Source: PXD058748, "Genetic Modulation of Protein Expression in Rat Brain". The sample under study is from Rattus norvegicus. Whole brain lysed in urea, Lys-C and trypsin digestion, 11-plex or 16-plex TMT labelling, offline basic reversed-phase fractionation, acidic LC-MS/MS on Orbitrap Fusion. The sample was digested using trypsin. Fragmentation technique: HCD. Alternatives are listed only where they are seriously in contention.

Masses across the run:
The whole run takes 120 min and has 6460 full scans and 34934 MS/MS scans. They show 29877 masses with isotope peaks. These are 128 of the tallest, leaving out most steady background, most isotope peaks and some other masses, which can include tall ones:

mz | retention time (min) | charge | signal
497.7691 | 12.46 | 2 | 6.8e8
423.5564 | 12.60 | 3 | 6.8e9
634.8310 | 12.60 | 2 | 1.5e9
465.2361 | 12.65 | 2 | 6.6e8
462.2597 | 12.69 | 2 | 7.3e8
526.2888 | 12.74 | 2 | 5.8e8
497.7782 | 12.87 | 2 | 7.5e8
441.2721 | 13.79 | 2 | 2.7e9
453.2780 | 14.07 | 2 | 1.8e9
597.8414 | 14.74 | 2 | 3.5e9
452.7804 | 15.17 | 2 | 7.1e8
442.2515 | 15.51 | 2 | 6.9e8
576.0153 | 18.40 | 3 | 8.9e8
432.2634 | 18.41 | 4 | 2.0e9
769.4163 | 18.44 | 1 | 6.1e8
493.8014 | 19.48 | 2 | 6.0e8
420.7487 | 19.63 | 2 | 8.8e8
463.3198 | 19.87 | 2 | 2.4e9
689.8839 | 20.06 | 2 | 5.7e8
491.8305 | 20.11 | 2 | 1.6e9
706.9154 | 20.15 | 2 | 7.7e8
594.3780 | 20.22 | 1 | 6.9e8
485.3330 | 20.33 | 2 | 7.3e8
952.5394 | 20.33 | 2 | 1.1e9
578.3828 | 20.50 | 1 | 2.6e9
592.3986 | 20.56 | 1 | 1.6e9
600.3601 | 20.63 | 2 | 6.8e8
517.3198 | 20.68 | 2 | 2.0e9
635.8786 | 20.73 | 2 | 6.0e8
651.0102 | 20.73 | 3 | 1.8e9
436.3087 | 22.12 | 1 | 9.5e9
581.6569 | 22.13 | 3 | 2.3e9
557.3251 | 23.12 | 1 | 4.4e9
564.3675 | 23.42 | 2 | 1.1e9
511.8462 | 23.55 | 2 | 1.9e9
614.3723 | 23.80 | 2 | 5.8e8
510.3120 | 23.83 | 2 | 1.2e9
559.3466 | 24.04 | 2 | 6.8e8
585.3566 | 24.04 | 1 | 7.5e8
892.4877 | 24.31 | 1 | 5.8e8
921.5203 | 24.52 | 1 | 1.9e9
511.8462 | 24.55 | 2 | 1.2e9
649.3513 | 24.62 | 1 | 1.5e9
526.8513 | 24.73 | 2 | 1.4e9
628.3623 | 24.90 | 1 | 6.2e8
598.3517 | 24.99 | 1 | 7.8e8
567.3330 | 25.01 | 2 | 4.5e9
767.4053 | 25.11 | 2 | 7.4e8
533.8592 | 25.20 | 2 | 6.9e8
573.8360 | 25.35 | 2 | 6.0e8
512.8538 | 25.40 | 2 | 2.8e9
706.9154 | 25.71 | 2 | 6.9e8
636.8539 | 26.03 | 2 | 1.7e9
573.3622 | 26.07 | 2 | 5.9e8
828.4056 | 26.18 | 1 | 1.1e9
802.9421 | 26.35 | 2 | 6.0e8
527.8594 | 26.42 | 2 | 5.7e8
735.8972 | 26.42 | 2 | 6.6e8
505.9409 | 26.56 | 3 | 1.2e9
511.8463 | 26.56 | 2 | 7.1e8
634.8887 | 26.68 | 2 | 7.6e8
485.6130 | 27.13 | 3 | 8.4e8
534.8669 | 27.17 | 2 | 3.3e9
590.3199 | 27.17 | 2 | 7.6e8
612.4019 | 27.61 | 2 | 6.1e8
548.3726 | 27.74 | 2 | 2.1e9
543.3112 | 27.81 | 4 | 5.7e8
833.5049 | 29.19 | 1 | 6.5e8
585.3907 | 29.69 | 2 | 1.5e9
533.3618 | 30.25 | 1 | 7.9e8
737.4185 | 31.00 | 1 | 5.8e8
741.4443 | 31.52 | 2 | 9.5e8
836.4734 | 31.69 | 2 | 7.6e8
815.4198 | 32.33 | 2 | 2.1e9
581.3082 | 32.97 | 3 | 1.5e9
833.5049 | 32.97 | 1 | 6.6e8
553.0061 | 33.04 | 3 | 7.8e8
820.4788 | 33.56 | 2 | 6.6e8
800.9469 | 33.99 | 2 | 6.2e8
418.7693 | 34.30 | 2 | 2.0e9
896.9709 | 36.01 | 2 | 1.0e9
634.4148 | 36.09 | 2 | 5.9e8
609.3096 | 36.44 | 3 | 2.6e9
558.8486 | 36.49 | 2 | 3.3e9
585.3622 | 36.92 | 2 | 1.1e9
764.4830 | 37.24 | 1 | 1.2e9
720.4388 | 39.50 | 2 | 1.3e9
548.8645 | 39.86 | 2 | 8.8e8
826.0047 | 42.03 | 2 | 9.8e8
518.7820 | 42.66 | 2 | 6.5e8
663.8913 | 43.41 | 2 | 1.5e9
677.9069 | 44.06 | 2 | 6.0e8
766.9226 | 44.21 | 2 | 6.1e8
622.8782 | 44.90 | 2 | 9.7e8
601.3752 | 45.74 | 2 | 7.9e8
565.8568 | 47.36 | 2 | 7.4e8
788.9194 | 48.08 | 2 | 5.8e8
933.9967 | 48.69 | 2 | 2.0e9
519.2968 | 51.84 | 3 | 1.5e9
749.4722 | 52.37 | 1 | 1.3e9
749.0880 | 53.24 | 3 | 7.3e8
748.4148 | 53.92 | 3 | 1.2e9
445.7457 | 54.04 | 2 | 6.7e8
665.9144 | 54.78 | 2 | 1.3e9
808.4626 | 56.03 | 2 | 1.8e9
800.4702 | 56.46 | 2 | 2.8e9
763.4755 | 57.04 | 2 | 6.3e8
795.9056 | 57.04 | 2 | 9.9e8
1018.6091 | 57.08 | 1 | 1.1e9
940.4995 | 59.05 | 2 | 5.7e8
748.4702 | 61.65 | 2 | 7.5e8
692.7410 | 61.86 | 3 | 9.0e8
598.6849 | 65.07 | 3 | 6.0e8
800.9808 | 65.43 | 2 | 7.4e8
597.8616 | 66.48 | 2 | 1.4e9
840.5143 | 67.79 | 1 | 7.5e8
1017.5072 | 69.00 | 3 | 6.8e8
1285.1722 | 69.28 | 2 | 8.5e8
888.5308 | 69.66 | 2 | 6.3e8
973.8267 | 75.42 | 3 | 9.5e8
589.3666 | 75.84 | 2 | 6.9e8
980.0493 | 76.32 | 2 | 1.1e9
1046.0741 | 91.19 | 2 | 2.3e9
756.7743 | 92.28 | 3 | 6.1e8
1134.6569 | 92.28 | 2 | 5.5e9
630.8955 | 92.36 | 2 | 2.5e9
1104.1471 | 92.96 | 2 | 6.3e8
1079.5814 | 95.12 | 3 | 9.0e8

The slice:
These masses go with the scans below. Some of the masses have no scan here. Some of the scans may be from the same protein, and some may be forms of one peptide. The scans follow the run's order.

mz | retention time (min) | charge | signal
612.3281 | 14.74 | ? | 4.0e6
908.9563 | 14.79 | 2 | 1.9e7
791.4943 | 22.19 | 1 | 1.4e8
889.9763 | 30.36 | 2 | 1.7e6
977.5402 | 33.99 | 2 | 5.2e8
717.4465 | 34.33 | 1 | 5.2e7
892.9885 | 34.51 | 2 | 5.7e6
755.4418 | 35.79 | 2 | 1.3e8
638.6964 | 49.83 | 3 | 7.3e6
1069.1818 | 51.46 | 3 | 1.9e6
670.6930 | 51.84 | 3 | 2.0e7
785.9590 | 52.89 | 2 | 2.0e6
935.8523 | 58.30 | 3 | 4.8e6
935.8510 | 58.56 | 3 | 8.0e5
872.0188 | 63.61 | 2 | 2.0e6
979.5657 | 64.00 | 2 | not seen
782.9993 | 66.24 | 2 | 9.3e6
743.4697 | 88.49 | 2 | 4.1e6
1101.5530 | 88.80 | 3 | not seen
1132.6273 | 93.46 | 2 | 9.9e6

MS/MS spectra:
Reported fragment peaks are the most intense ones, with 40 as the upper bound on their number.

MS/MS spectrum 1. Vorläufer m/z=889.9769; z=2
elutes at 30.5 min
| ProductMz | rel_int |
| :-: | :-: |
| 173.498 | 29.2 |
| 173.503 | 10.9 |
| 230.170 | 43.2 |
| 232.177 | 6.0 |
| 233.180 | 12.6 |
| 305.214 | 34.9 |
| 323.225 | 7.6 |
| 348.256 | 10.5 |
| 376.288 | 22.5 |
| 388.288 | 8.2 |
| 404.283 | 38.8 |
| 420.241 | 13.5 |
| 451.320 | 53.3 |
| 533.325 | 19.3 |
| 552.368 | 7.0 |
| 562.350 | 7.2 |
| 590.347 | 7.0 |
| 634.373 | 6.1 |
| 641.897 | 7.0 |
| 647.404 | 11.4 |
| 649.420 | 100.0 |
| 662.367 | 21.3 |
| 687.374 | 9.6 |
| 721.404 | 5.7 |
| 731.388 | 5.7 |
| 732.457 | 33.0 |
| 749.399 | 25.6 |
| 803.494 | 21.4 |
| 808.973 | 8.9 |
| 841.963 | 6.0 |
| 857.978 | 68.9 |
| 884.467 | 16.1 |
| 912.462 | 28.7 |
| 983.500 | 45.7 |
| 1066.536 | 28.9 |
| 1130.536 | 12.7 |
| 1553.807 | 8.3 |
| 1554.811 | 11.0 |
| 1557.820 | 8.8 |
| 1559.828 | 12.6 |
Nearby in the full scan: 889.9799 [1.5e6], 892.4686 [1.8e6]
Annotation: 451.320 y1 +K(tmtpro), 552.368 y2 +T, 649.420 y3 +P, 404.283 b1 +(tmtpro)-V, 533.325 b2 +E, 662.367 b3 +E, 749.399 b4 +S, 912.462 b5 +Y, 983.500 b6 +A, 1130.536 b7 +M(ox), 732.457 y4-CH4SO, 803.494 y5-CH4SO, 731.388 b4-H2O, 1066.536 b7-CH4SO, 376.288 a1, 634.373 a3, 721.404 a4, 884.467 a5, 857.978 p-CH4SO^2+, 305.214 intact tag
Putative IDs:
1. (tmtpro)-VEESYAM(ox)PTK(tmtpro), probability 99%

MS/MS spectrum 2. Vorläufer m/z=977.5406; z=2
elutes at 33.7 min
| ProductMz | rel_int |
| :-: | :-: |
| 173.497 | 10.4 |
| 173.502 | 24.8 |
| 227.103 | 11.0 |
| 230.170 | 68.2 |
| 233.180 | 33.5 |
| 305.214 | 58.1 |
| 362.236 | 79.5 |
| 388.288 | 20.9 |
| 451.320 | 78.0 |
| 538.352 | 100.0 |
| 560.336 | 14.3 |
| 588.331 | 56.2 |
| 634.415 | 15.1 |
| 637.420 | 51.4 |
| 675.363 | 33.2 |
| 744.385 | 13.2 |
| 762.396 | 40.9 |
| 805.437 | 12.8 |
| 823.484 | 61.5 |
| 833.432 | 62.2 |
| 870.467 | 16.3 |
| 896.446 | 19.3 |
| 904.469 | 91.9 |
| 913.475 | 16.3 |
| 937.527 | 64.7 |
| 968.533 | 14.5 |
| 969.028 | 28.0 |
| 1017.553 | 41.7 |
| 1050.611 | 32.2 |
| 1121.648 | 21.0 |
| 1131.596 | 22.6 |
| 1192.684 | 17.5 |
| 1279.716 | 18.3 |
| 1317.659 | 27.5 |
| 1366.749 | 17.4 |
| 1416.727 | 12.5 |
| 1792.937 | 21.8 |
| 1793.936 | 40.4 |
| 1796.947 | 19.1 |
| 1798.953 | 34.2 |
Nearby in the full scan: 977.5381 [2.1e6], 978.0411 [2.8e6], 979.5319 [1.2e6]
Annotation: 451.320 y1 +K(tmtpro), 538.352 y2 +S, 637.420 y3 +V, 823.484 y5 +GE, 937.527 y6 +N, 1050.611 y7 +L, 1121.648 y8 +A, 1192.684 y9 +A, 1279.716 y10 +S, 1366.749 y11 +S, 362.236 b1 +(tmtpro)-G, 588.331 b3 +PE, 675.363 b4 +S, 762.396 b5 +S, 833.432 b6 +A, 904.469 b7 +A, 1017.553 b8 +L, 1131.596 b9 +N, 1317.659 b11 +GE, 1416.727 b12 +V, 744.385 b5-H2O, 560.336 a3, 805.437 a6, 968.533 p-H2O^2+, 969.028 p-NH3^2+, 227.103 int(PE), 305.214 intact tag
Putative IDs:
1. (tmtpro)-GPESSAALNGEVSK(tmtpro), probability 99%

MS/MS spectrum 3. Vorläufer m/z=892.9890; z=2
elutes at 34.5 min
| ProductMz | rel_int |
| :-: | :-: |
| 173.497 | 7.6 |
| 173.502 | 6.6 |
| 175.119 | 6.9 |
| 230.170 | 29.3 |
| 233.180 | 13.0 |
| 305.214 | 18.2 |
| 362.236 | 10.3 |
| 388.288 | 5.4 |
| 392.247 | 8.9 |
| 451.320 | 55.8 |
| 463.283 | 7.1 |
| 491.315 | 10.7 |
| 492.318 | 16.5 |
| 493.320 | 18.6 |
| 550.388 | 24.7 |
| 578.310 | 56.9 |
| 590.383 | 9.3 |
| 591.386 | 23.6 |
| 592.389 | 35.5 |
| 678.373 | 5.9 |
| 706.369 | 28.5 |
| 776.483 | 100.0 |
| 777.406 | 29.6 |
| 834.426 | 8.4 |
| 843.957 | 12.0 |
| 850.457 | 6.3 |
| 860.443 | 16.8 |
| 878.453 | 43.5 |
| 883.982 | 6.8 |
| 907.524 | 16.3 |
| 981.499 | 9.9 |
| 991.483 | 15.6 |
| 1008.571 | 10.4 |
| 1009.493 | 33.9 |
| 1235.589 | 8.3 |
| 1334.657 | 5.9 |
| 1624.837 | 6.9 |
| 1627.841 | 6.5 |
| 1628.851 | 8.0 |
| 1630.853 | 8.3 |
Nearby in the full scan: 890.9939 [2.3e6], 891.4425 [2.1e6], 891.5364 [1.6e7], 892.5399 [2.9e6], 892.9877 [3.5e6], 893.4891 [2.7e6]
Annotation: 451.320 y1 +K(tmtpro), 550.388 y2 +V, 776.483 y4 +PE, 907.524 y5 +M, 1008.571 y6 +T, 362.236 b1 +(tmtpro)-G, 463.283 b2 +T, 578.310 b3 +D, 706.369 b4 +Q, 777.406 b5 +A, 878.453 b6 +T, 1009.493 b7 +M, 1235.589 b9 +PE, 1334.657 b10 +V, 860.443 b6-H2O, 991.483 b7-H2O, 678.373 a4, 850.457 a6, 981.499 a7, 883.982 p-H2O^2+, 305.214 intact tag
Putative IDs:
1. (tmtpro)-GTDQATMPEVK(tmtpro), probability 99%

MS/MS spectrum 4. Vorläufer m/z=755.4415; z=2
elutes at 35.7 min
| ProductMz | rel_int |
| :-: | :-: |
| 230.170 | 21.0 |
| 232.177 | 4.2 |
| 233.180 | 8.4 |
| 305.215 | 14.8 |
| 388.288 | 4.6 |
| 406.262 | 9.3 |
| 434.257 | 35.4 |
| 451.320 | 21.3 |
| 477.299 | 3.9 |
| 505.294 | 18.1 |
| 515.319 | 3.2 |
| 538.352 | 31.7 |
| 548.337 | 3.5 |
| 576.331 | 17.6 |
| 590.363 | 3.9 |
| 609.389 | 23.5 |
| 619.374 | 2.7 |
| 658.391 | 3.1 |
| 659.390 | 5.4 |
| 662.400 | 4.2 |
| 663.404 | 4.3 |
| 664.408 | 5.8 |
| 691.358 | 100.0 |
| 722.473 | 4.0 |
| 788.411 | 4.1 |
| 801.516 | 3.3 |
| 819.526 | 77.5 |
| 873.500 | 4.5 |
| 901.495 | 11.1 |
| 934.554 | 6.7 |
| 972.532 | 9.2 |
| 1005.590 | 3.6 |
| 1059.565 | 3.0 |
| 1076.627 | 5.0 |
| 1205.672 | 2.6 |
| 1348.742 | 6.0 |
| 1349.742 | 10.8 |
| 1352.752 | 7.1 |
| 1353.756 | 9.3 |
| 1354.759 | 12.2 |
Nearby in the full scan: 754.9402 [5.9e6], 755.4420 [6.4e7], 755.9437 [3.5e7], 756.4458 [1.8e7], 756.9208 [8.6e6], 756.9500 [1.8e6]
Annotation: 451.320 y1 +K(tmtpro), 538.352 y2 +S, 609.389 y3 +A, 722.473 y4 +L, 819.526 y5 +P, 934.554 y6 +D, 1005.590 y7 +A, 1076.627 y8 +A, 434.257 b1 +(tmtpro)-E, 505.294 b2 +A, 576.331 b3 +A, 691.358 b4 +D, 788.411 b5 +P, 901.495 b6 +L, 972.532 b7 +A, 1059.565 b8 +S, 801.516 y5-H2O, 406.262 a1, 477.299 a2, 548.337 a3, 873.500 a6, 305.215 intact tag
Putative IDs:
1. (tmtpro)-EAADPLASK(tmtpro), probability 99%

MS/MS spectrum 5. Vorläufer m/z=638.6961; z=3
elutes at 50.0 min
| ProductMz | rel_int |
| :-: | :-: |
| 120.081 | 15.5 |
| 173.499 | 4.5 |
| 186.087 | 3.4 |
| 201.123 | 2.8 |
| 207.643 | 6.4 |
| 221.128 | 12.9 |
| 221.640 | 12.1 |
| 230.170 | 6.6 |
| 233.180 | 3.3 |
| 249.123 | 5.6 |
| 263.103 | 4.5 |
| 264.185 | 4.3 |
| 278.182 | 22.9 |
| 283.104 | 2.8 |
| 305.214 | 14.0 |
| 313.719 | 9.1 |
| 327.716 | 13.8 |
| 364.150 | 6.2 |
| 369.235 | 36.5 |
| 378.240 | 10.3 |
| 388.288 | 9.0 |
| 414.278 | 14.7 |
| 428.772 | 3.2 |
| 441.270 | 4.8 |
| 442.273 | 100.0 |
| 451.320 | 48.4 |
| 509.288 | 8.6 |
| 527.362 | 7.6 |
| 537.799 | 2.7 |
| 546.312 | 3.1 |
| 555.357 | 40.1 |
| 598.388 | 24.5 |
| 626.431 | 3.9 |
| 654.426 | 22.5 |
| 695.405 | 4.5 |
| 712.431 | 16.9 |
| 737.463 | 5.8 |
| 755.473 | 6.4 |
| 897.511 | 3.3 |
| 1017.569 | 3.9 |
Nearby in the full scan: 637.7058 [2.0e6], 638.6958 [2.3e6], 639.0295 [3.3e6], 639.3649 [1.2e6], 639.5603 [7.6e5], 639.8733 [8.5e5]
Annotation: 451.320 y1 +K(tmtpro), 598.388 y2 +F, 712.431 y3 +N, 897.511 y5 +GQ, 442.273 b1 +(tmtpro)-H, 221.640 b1^2+, 555.357 b2 +I, 278.182 b2^2+, 654.426 b3 +V, 327.716 b3^2+, 755.473 b4 +T, 378.240 b4^2+, 1017.569 b6 +FD, 509.288 b6^2+, 537.799 b7^2+ +G, 695.405 y3-NH3, 737.463 b4-H2O, 369.235 b4-H2O^2+, 414.278 a1, 527.362 a2, 626.431 a3, 186.087 int(GQ), 201.123 int(VT), 221.128 int(TF-CO), 249.123 int(TF), 263.103 int(FD), 364.150 int(TFD), 120.081 immonium F, 305.214 intact tag
Putative IDs:
1. (tmtpro)-HIVTFDGQNFK(tmtpro), probability 99%

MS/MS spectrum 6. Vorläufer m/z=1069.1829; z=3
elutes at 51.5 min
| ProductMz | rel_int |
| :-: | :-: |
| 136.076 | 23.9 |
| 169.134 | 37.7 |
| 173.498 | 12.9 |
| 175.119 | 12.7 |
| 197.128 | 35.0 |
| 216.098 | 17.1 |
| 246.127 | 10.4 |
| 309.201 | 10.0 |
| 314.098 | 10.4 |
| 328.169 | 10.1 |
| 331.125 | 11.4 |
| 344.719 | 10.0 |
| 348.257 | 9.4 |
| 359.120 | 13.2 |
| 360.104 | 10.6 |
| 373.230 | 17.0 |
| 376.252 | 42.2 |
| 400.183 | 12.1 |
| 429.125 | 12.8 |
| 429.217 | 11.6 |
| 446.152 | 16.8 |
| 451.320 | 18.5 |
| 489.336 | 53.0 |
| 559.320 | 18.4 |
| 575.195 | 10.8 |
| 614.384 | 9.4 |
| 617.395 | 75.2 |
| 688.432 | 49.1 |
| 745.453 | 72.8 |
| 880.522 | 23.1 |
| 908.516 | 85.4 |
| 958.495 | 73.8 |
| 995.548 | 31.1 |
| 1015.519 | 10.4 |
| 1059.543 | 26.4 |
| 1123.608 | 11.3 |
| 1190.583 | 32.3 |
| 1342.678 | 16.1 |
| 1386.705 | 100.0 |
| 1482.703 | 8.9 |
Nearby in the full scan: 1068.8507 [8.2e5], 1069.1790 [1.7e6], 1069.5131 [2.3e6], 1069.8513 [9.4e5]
Annotation: 175.119 y1 +R, 376.252 b1 +(tmtpro)-A, 489.336 b2 +I, 617.395 b3 +Q, 688.432 b4 +A, 745.453 b5 +G, 908.516 b6 +Y, 995.548 b7 +S, 1123.608 b8 +Q, 1482.703 b11 +DDE, 559.320 y5-H2O, 1190.583 y11-CH4SO, 1386.705 y13-CH4SO, 348.257 a1, 880.522 a6, 169.134 int(PV-CO), 197.128 int(PV), 216.098 int(SQ), 331.125 int(SQD), 359.120 int(QDD), 360.104 int(DDE), 400.183 int(TPSN), 446.152 int(SQDD), 136.076 immonium Y
Putative IDs:
1. (tmtpro)-AIQAGYSQDDEC(cam)IPVM(ox)TPSNMTSTIR, probability 55%
2. (tmtpro)-AIQAGYSQDDEC(cam)IPVMTPSNM(ox)TSTIR, probability 35%
The fragments leave the site open.

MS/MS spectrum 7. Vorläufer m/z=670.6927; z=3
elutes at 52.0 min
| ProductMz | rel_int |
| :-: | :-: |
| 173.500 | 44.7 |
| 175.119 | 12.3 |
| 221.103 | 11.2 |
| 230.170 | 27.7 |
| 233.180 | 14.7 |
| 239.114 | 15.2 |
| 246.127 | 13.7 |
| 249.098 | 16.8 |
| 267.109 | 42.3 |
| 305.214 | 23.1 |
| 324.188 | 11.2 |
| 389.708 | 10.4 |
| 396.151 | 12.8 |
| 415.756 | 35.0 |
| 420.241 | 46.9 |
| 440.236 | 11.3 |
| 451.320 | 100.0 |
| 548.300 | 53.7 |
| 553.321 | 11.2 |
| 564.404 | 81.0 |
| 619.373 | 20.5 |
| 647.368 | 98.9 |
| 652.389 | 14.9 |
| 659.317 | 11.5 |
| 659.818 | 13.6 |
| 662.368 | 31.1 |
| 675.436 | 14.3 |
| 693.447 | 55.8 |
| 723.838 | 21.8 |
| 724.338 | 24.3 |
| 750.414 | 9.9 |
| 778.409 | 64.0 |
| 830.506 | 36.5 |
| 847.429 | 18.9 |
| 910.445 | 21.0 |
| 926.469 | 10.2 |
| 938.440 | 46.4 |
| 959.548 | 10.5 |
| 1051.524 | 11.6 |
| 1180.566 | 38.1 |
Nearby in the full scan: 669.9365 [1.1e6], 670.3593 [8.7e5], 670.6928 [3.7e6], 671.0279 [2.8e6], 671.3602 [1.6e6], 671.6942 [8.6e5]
Annotation: 451.320 y1 +K(tmtpro), 564.404 y2 +I, 693.447 y3 +E, 830.506 y4 +H, 415.756 y4^2+, 959.548 y5 +E, 420.241 b1 +(tmtpro)-D, 548.300 b2 +Q, 647.368 b3 +V, 778.409 b4 +M, 938.440 b5 +C(cam), 1051.524 b6 +I, 1180.566 b7 +E, 659.317 b8^2+ +H, 723.838 b9^2+ +E, 675.436 y3-H2O, 619.373 a3, 750.414 a4, 910.445 a5, 239.114 int(EH-CO), 249.098 int(EH-H2O), 267.109 int(EH), 396.151 int(EHE), 305.214 intact tag, 659.818 b8^2+ M+1, 724.338 b9^2+ M+1
Putative IDs:
1. (tmtpro)-DQVMC(cam)IEHEIK(tmtpro), probability 99%

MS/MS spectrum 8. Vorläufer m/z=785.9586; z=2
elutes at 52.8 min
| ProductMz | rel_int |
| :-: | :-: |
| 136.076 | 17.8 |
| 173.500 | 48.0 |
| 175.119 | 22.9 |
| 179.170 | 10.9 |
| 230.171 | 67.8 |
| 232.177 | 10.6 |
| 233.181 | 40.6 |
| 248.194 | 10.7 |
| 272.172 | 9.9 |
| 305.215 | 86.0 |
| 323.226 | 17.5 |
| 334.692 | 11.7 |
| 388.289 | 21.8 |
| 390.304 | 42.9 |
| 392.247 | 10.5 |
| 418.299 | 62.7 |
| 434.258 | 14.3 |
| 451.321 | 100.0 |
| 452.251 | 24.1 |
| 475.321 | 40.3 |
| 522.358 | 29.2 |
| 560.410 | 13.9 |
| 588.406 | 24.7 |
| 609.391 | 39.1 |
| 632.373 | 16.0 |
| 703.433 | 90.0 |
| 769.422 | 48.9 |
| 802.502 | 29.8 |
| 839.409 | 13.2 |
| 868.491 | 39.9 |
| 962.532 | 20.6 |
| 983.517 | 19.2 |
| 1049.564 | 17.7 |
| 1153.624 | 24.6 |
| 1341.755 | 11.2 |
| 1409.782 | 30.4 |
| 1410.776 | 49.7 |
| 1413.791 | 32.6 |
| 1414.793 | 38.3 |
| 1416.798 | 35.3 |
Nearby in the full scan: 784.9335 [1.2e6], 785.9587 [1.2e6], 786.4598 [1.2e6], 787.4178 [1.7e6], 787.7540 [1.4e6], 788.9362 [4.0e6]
Annotation: 451.321 y1 +K(tmtpro), 522.358 y2 +A, 609.391 y3 +S, 769.422 y4 +C(cam), 868.491 y5 +V, 983.517 y6 +D, 1153.624 y8 +GL, 418.299 b1 +(tmtpro)-L, 475.321 b2 +G, 588.406 b3 +L, 703.433 b4 +D, 802.502 b5 +V, 962.532 b6 +C(cam), 1049.564 b7 +S, 390.304 a1, 560.410 a3, 305.215 intact tag
Putative IDs:
1. (tmtpro)-LGLDVC(cam)SAK(tmtpro), probability 99%

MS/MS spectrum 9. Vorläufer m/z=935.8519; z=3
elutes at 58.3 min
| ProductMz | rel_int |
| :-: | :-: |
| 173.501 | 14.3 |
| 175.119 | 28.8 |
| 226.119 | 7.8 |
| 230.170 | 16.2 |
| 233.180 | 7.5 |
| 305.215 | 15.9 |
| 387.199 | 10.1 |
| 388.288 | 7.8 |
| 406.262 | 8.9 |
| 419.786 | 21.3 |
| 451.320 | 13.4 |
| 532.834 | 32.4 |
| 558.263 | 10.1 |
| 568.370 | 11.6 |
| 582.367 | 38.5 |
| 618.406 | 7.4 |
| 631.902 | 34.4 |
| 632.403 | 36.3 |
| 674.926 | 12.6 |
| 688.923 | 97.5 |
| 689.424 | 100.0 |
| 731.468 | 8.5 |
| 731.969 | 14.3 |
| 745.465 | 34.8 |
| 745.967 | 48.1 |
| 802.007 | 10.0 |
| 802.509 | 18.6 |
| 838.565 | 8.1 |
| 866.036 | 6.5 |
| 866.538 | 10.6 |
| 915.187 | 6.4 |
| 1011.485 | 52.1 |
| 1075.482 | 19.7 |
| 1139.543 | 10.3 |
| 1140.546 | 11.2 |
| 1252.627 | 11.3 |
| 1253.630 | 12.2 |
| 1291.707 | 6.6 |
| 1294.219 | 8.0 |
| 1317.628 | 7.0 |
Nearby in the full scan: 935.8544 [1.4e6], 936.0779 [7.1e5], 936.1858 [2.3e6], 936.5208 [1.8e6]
Annotation: 175.119 y1 +R, 387.199 y3 +PD, 1075.482 y9, 406.262 b1 +(tmtpro)-T, 838.565 b2 +K(tmtpro), 419.786 b2^2+, 532.834 b4^2+ +PE, 582.367 b5^2+ +V, 631.902 b6^2+ +V, 688.923 b7^2+ +N, 745.465 b8^2+ +I, 802.007 b9^2+ +L, 866.036 b10^2+ +Q, 1011.485 y9-CH4SO, 1139.543 y10-CH4SO, 1252.627 y11-CH4SO, 226.119 int(QP), 305.215 intact tag, 632.403 b6^2+ M+1, 689.424 b7^2+ M+1, 745.967 b8^2+ M+1, 802.509 b9^2+ M+1, 866.538 b10^2+ M+1, 1140.546 y10-CH4SO M+1, 1253.630 y11-CH4SO M+1
Putative IDs:
1. (tmtpro)-TK(tmtpro)PEVVNILQPQTTM(ox)NPDR, probability 99%

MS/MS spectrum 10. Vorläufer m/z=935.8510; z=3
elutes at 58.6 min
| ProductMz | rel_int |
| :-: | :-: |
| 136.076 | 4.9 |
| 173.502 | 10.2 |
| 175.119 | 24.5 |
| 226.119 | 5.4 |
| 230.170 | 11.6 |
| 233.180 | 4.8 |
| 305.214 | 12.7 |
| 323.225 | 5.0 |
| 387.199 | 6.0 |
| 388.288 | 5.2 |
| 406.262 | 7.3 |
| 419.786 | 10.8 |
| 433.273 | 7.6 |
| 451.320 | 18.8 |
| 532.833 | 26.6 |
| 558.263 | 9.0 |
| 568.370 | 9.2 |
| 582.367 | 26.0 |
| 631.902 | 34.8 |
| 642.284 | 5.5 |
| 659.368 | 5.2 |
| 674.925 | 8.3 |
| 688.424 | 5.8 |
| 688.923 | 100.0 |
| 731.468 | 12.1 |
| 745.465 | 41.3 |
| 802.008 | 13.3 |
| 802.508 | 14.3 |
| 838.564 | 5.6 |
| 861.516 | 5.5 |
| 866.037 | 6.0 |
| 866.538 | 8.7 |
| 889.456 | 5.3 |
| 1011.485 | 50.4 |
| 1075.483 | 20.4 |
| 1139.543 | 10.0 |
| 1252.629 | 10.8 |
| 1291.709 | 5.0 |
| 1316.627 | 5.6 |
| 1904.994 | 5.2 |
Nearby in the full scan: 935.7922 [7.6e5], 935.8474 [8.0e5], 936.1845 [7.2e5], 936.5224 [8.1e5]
Same precursor as scan 9 and at about the same time. Shared peaks include that scan's b6^2+, b7^2+, b8^2+, b9^2+, b10^2+, y1, y3 and y9.
Annotation: 175.119 y1 +R, 387.199 y3 +PD, 1075.483 y9, 1316.627 y11 +LQ, 406.262 b1 +(tmtpro)-T, 838.564 b2 +K(tmtpro), 419.786 b2^2+, 532.833 b4^2+ +PE, 582.367 b5^2+ +V, 631.902 b6^2+ +V, 688.923 b7^2+ +N, 745.465 b8^2+ +I, 802.008 b9^2+ +L, 866.037 b10^2+ +Q, 1011.485 y9-CH4SO, 1139.543 y10-CH4SO, 1252.629 y11-CH4SO, 226.119 int(QP), 305.214 intact tag, 802.508 b9^2+ M+1, 866.538 b10^2+ M+1
Putative IDs:
1. (tmtpro)-TK(tmtpro)PEVVNILQPQTTM(ox)NPDR, probability 99%

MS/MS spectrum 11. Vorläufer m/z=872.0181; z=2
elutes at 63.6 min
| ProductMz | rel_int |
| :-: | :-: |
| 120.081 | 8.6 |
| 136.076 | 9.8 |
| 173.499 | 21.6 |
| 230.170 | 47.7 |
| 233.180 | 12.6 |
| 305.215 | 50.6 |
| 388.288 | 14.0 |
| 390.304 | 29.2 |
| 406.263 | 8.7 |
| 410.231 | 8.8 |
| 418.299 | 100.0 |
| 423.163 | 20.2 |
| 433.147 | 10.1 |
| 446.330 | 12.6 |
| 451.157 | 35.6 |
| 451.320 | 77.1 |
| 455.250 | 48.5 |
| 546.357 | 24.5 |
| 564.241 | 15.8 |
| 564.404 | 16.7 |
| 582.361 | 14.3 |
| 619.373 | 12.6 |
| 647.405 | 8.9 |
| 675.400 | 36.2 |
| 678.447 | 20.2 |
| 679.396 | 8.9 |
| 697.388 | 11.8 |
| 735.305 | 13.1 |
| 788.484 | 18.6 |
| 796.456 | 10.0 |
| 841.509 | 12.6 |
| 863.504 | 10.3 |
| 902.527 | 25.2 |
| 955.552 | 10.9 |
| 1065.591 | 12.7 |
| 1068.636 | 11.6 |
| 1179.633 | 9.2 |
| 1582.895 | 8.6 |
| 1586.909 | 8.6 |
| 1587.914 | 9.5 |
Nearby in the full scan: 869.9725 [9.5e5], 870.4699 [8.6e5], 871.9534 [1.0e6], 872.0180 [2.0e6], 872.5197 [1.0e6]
Annotation: 451.320 y1 +K(tmtpro), 564.404 y2 +L, 678.447 y3 +N, 841.509 y4 +Y, 955.552 y5 +N, 1068.636 y6 +L, 418.299 b1 +(tmtpro)-L, 546.357 b2 +Q, 675.400 b3 +E, 788.484 b4 +L, 902.527 b5 +N, 1065.591 b6 +Y, 1179.633 b7 +N, 390.304 a1, 647.405 a3, 863.504 p-NH3^2+, 136.076 immonium Y, 305.215 intact tag
Putative IDs:
1. (tmtpro)-LQELNYNLK(tmtpro), probability 99%

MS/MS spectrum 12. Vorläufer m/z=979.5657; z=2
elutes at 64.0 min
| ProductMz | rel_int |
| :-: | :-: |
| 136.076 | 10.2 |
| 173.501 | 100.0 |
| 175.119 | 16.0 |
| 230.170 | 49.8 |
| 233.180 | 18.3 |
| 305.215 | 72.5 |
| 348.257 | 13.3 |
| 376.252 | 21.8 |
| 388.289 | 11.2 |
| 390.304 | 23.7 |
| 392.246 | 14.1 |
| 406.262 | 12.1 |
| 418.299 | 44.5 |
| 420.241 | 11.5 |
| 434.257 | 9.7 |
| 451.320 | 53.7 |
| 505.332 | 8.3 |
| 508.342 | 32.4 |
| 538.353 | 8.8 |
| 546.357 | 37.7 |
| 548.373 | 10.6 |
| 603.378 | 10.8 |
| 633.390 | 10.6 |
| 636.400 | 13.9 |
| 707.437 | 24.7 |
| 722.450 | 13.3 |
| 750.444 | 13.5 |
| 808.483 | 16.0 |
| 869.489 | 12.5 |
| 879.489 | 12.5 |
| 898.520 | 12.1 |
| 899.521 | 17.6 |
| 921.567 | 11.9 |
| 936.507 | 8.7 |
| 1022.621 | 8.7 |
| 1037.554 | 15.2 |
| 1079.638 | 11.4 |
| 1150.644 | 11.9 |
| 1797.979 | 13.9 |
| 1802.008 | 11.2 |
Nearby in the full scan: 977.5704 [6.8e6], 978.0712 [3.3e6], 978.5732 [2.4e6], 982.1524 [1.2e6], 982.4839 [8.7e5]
Annotation: 451.320 y1 +K(tmtpro), 508.342 y2 +G, 636.400 y3 +Q, 707.437 y4 +A, 808.483 y5 +T, 921.567 y6 +L, 1022.621 y7 +T, 1079.638 y8 +G, 418.299 b1 +(tmtpro)-L, 546.357 b2 +Q, 603.378 b3 +G, 750.444 b4 +F, 879.489 b5 +E, 936.507 b6 +G, 1037.554 b7 +T, 1150.644 b8 +L, 390.304 a1, 722.450 a4, 305.215 intact tag
Putative IDs:
1. (tmtpro)-LQGFEGTLTAQGK(tmtpro), probability 99%

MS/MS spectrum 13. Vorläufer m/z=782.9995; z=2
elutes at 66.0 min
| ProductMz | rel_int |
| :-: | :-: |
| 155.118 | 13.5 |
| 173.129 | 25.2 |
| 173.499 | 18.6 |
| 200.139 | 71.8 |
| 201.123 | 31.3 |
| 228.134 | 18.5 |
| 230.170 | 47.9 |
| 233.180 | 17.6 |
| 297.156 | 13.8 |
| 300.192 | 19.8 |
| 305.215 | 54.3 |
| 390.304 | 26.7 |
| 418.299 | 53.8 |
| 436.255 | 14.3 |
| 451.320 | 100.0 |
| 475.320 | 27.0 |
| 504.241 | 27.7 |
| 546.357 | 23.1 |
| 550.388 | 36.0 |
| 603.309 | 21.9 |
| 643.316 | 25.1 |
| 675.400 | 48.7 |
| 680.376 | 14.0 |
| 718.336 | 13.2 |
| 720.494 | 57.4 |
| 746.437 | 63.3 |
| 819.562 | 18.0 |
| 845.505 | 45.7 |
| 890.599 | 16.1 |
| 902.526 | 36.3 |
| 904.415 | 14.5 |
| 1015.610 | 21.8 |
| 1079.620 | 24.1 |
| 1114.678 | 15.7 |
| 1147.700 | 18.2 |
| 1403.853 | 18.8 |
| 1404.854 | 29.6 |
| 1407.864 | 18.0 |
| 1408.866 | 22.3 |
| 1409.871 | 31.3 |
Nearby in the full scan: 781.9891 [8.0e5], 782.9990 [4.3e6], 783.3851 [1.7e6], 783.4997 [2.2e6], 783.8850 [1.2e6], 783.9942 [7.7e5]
Annotation: 451.320 y1 +K(tmtpro), 890.599 y5, 546.357 b2 +(tmtpro)-QL, 675.400 b3 +E, 1114.678 b7, 305.215 intact tag
Putative IDs:
1. (tmtpro)-QLEVILNK(tmtpro), probability 55%
2. (tmtpro)-IQEVILNK(tmtpro), probability 15%
3. (tmtpro)-QIEVILNK(tmtpro), probability 15%

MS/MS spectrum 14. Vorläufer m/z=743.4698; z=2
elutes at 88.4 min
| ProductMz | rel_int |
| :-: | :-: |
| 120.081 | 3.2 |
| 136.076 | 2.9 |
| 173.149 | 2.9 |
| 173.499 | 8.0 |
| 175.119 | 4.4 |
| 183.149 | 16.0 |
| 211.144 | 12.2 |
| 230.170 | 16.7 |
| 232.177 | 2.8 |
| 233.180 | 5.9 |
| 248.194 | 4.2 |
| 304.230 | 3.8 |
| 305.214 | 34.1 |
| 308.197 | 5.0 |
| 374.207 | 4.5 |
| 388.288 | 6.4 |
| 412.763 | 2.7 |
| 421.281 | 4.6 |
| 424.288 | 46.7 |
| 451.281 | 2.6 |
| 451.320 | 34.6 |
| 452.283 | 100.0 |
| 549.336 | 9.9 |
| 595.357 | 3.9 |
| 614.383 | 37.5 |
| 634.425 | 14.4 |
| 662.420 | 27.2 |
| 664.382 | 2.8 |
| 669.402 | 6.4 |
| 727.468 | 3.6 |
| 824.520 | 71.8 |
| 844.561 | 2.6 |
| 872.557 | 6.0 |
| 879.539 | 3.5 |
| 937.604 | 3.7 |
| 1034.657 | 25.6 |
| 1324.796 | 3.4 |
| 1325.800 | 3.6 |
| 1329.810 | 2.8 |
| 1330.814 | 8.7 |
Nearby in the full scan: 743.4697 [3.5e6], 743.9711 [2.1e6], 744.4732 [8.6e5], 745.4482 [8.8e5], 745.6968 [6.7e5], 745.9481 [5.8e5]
Annotation: 451.320 y1 +K(tmtpro), 614.383 y2 +Y, 727.468 y3 +I, 824.520 y4 +P, 412.763 y4^2+, 937.604 y5 +L, 1034.657 y6 +P, 452.283 b1 +(tmtpro)-F, 549.336 b2 +P, 662.420 b3 +L, 872.557 b5 +PI, 424.288 a1, 634.425 a3, 844.561 a5, 183.149 int(PL-CO), 211.144 int(PL), 308.197 int(PLP), 374.207 int(PIY), 421.281 int(PLPI), 120.081 immonium F, 136.076 immonium Y, 305.214 intact tag
Putative IDs:
1. (tmtpro)-FPLPIYK(tmtpro), probability 99%

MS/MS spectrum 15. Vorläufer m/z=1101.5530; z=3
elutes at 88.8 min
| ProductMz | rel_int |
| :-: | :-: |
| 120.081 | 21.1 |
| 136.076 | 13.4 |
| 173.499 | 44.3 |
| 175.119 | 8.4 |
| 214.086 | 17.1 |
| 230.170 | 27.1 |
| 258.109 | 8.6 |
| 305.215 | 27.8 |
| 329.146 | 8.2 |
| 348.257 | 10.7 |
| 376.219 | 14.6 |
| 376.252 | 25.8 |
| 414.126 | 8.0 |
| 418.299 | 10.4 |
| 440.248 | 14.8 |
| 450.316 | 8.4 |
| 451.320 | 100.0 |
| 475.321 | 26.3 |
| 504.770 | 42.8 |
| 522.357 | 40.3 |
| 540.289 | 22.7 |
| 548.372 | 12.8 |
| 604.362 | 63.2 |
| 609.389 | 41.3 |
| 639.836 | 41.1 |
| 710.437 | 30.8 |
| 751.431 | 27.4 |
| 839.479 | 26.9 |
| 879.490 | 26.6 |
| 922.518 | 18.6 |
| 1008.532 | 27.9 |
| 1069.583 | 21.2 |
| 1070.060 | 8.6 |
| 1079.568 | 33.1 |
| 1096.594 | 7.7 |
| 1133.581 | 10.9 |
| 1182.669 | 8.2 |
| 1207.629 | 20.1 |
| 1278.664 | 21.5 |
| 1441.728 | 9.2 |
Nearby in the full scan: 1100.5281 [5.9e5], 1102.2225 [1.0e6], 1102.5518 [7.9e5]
Annotation: 451.320 y1 +K(tmtpro), 522.357 y2 +A, 609.389 y3 +S, 710.437 y4 +T, 839.479 y5 +E, 1133.581 y7 +FM(ox), 376.252 b1 +(tmtpro)-A, 475.321 b2 +V, 604.362 b3 +E, 751.431 b4 +F, 879.490 b5 +Q, 1008.532 b6 +E, 1079.568 b7 +A, 1207.629 b8 +Q, 1278.664 b9 +A, 1441.728 b10 +Y, 922.518 y6-CH4SO, 1069.583 y7-CH4SO, 1182.669 y8-CH4SO, 348.257 a1, 258.109 int(QE), 329.146 int(QEA), 120.081 immonium F, 136.076 immonium Y, 305.215 intact tag
Putative IDs:
1. (tmtpro)-AVEFQEAQAYADDNSLLFM(ox)ETSAK(tmtpro), probability 99%

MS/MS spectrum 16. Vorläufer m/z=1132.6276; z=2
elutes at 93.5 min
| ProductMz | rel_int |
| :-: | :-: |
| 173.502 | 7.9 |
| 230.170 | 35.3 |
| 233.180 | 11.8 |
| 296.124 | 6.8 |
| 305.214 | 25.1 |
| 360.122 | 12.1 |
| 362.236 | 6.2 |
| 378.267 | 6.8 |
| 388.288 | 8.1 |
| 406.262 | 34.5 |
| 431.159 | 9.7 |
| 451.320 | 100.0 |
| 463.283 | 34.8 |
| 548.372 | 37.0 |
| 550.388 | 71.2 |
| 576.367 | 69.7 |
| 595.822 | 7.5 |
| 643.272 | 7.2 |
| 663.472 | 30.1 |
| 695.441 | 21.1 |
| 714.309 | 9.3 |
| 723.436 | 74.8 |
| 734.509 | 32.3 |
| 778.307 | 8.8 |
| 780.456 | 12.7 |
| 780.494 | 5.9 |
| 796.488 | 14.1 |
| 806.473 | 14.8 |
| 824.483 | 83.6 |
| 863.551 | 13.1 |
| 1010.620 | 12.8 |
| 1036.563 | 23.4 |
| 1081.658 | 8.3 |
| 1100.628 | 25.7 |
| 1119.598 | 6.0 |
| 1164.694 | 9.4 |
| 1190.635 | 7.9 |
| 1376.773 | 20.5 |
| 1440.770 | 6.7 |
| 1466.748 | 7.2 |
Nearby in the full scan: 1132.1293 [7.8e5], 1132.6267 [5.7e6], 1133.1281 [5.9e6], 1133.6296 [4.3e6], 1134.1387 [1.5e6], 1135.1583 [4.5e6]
Annotation: 451.320 y1 +K(tmtpro), 550.388 y2 +V, 663.472 y3 +I, 734.509 y4 +A, 863.551 y5 +E, 1010.620 y6 +F, 1081.658 y7 +A, 1440.770 y10 +PDM(ox), 406.262 b1 +(tmtpro)-T, 463.283 b2 +G, 576.367 b3 +L, 723.436 b4 +F, 824.483 b5 +T, 1036.563 b7 +PD, 1164.694 y8-CH4SO, 1376.773 y10-CH4SO, 806.473 b5-H2O, 1119.598 b8-CH4SO, 1190.635 b9-CH4SO, 1466.748 b11-CH4SO, 378.267 a1, 548.372 a3, 695.441 a4, 796.488 a5, 1100.628 p-CH4SO^2+, 360.122 int(PDM(ox)), 431.159 int(PDM(ox)A), 305.214 intact tag
Putative IDs:
1. (tmtpro)-TGLFTPDM(ox)AFEAIVK(tmtpro), probability 99%

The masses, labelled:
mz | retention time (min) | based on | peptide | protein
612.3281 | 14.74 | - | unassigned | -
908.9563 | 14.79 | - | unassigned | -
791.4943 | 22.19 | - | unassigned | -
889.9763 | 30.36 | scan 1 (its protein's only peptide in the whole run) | (tmtpro)-VEESYAM(ox)PTK(tmtpro) | Mrpl48 (rests on one peptide)
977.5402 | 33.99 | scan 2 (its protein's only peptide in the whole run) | (tmtpro)-GPESSAALNGEVSK(tmtpro) | RIKEN cDNA D430041D05 gene like (A0A8I6GJS5) (rests on one peptide)
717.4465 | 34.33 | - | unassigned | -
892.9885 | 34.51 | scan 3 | (tmtpro)-GTDQATMPEVK(tmtpro) | Mvb12b
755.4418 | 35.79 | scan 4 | (tmtpro)-EAADPLASK(tmtpro) | Copb1
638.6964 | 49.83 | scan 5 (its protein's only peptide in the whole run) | (tmtpro)-HIVTFDGQNFK(tmtpro) | Vwf (rests on one peptide)
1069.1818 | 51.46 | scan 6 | (tmtpro)-AIQAGYSQDDEC(cam)IPVM(ox)TPSNMTSTIR (site uncertain) | Dlgap2
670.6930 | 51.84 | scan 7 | (tmtpro)-DQVMC(cam)IEHEIK(tmtpro) | Stat1
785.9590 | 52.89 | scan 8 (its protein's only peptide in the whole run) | (tmtpro)-LGLDVC(cam)SAK(tmtpro) | L3hypdh (rests on one peptide)
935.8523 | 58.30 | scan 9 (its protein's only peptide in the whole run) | (tmtpro)-TK(tmtpro)PEVVNILQPQTTM(ox)NPDR | Nova2 (rests on one peptide)
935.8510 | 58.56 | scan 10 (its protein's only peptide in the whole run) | (tmtpro)-TK(tmtpro)PEVVNILQPQTTM(ox)NPDR | Nova2 (rests on one peptide)
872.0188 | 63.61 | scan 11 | (tmtpro)-LQELNYNLK(tmtpro) | Stat1
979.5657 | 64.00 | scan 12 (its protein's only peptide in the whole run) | (tmtpro)-LQGFEGTLTAQGK(tmtpro) | Kalrn (rests on one peptide)
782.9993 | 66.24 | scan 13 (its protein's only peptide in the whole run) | (tmtpro)-QLEVILNK(tmtpro) (uncertain) | Akr1d1, if the peptide is right (rests on one peptide)
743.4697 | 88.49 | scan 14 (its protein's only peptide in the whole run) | (tmtpro)-FPLPIYK(tmtpro) | Slc23a2 (rests on one peptide)
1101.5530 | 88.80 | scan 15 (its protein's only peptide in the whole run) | (tmtpro)-AVEFQEAQAYADDNSLLFM(ox)ETSAK(tmtpro) | Rab5c (rests on one peptide)
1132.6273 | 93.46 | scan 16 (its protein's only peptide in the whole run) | (tmtpro)-TGLFTPDM(ox)AFEAIVK(tmtpro) | Dnm3 (or a close relative) (rests on one peptide)

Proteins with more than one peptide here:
- Scans 7 and 11: 2 peptides of Signal transducer and activator of transcription 1 (Stat1, A0A0G2JX93). These scans cover residues 595-605 and 764-772 of its 1205 residues.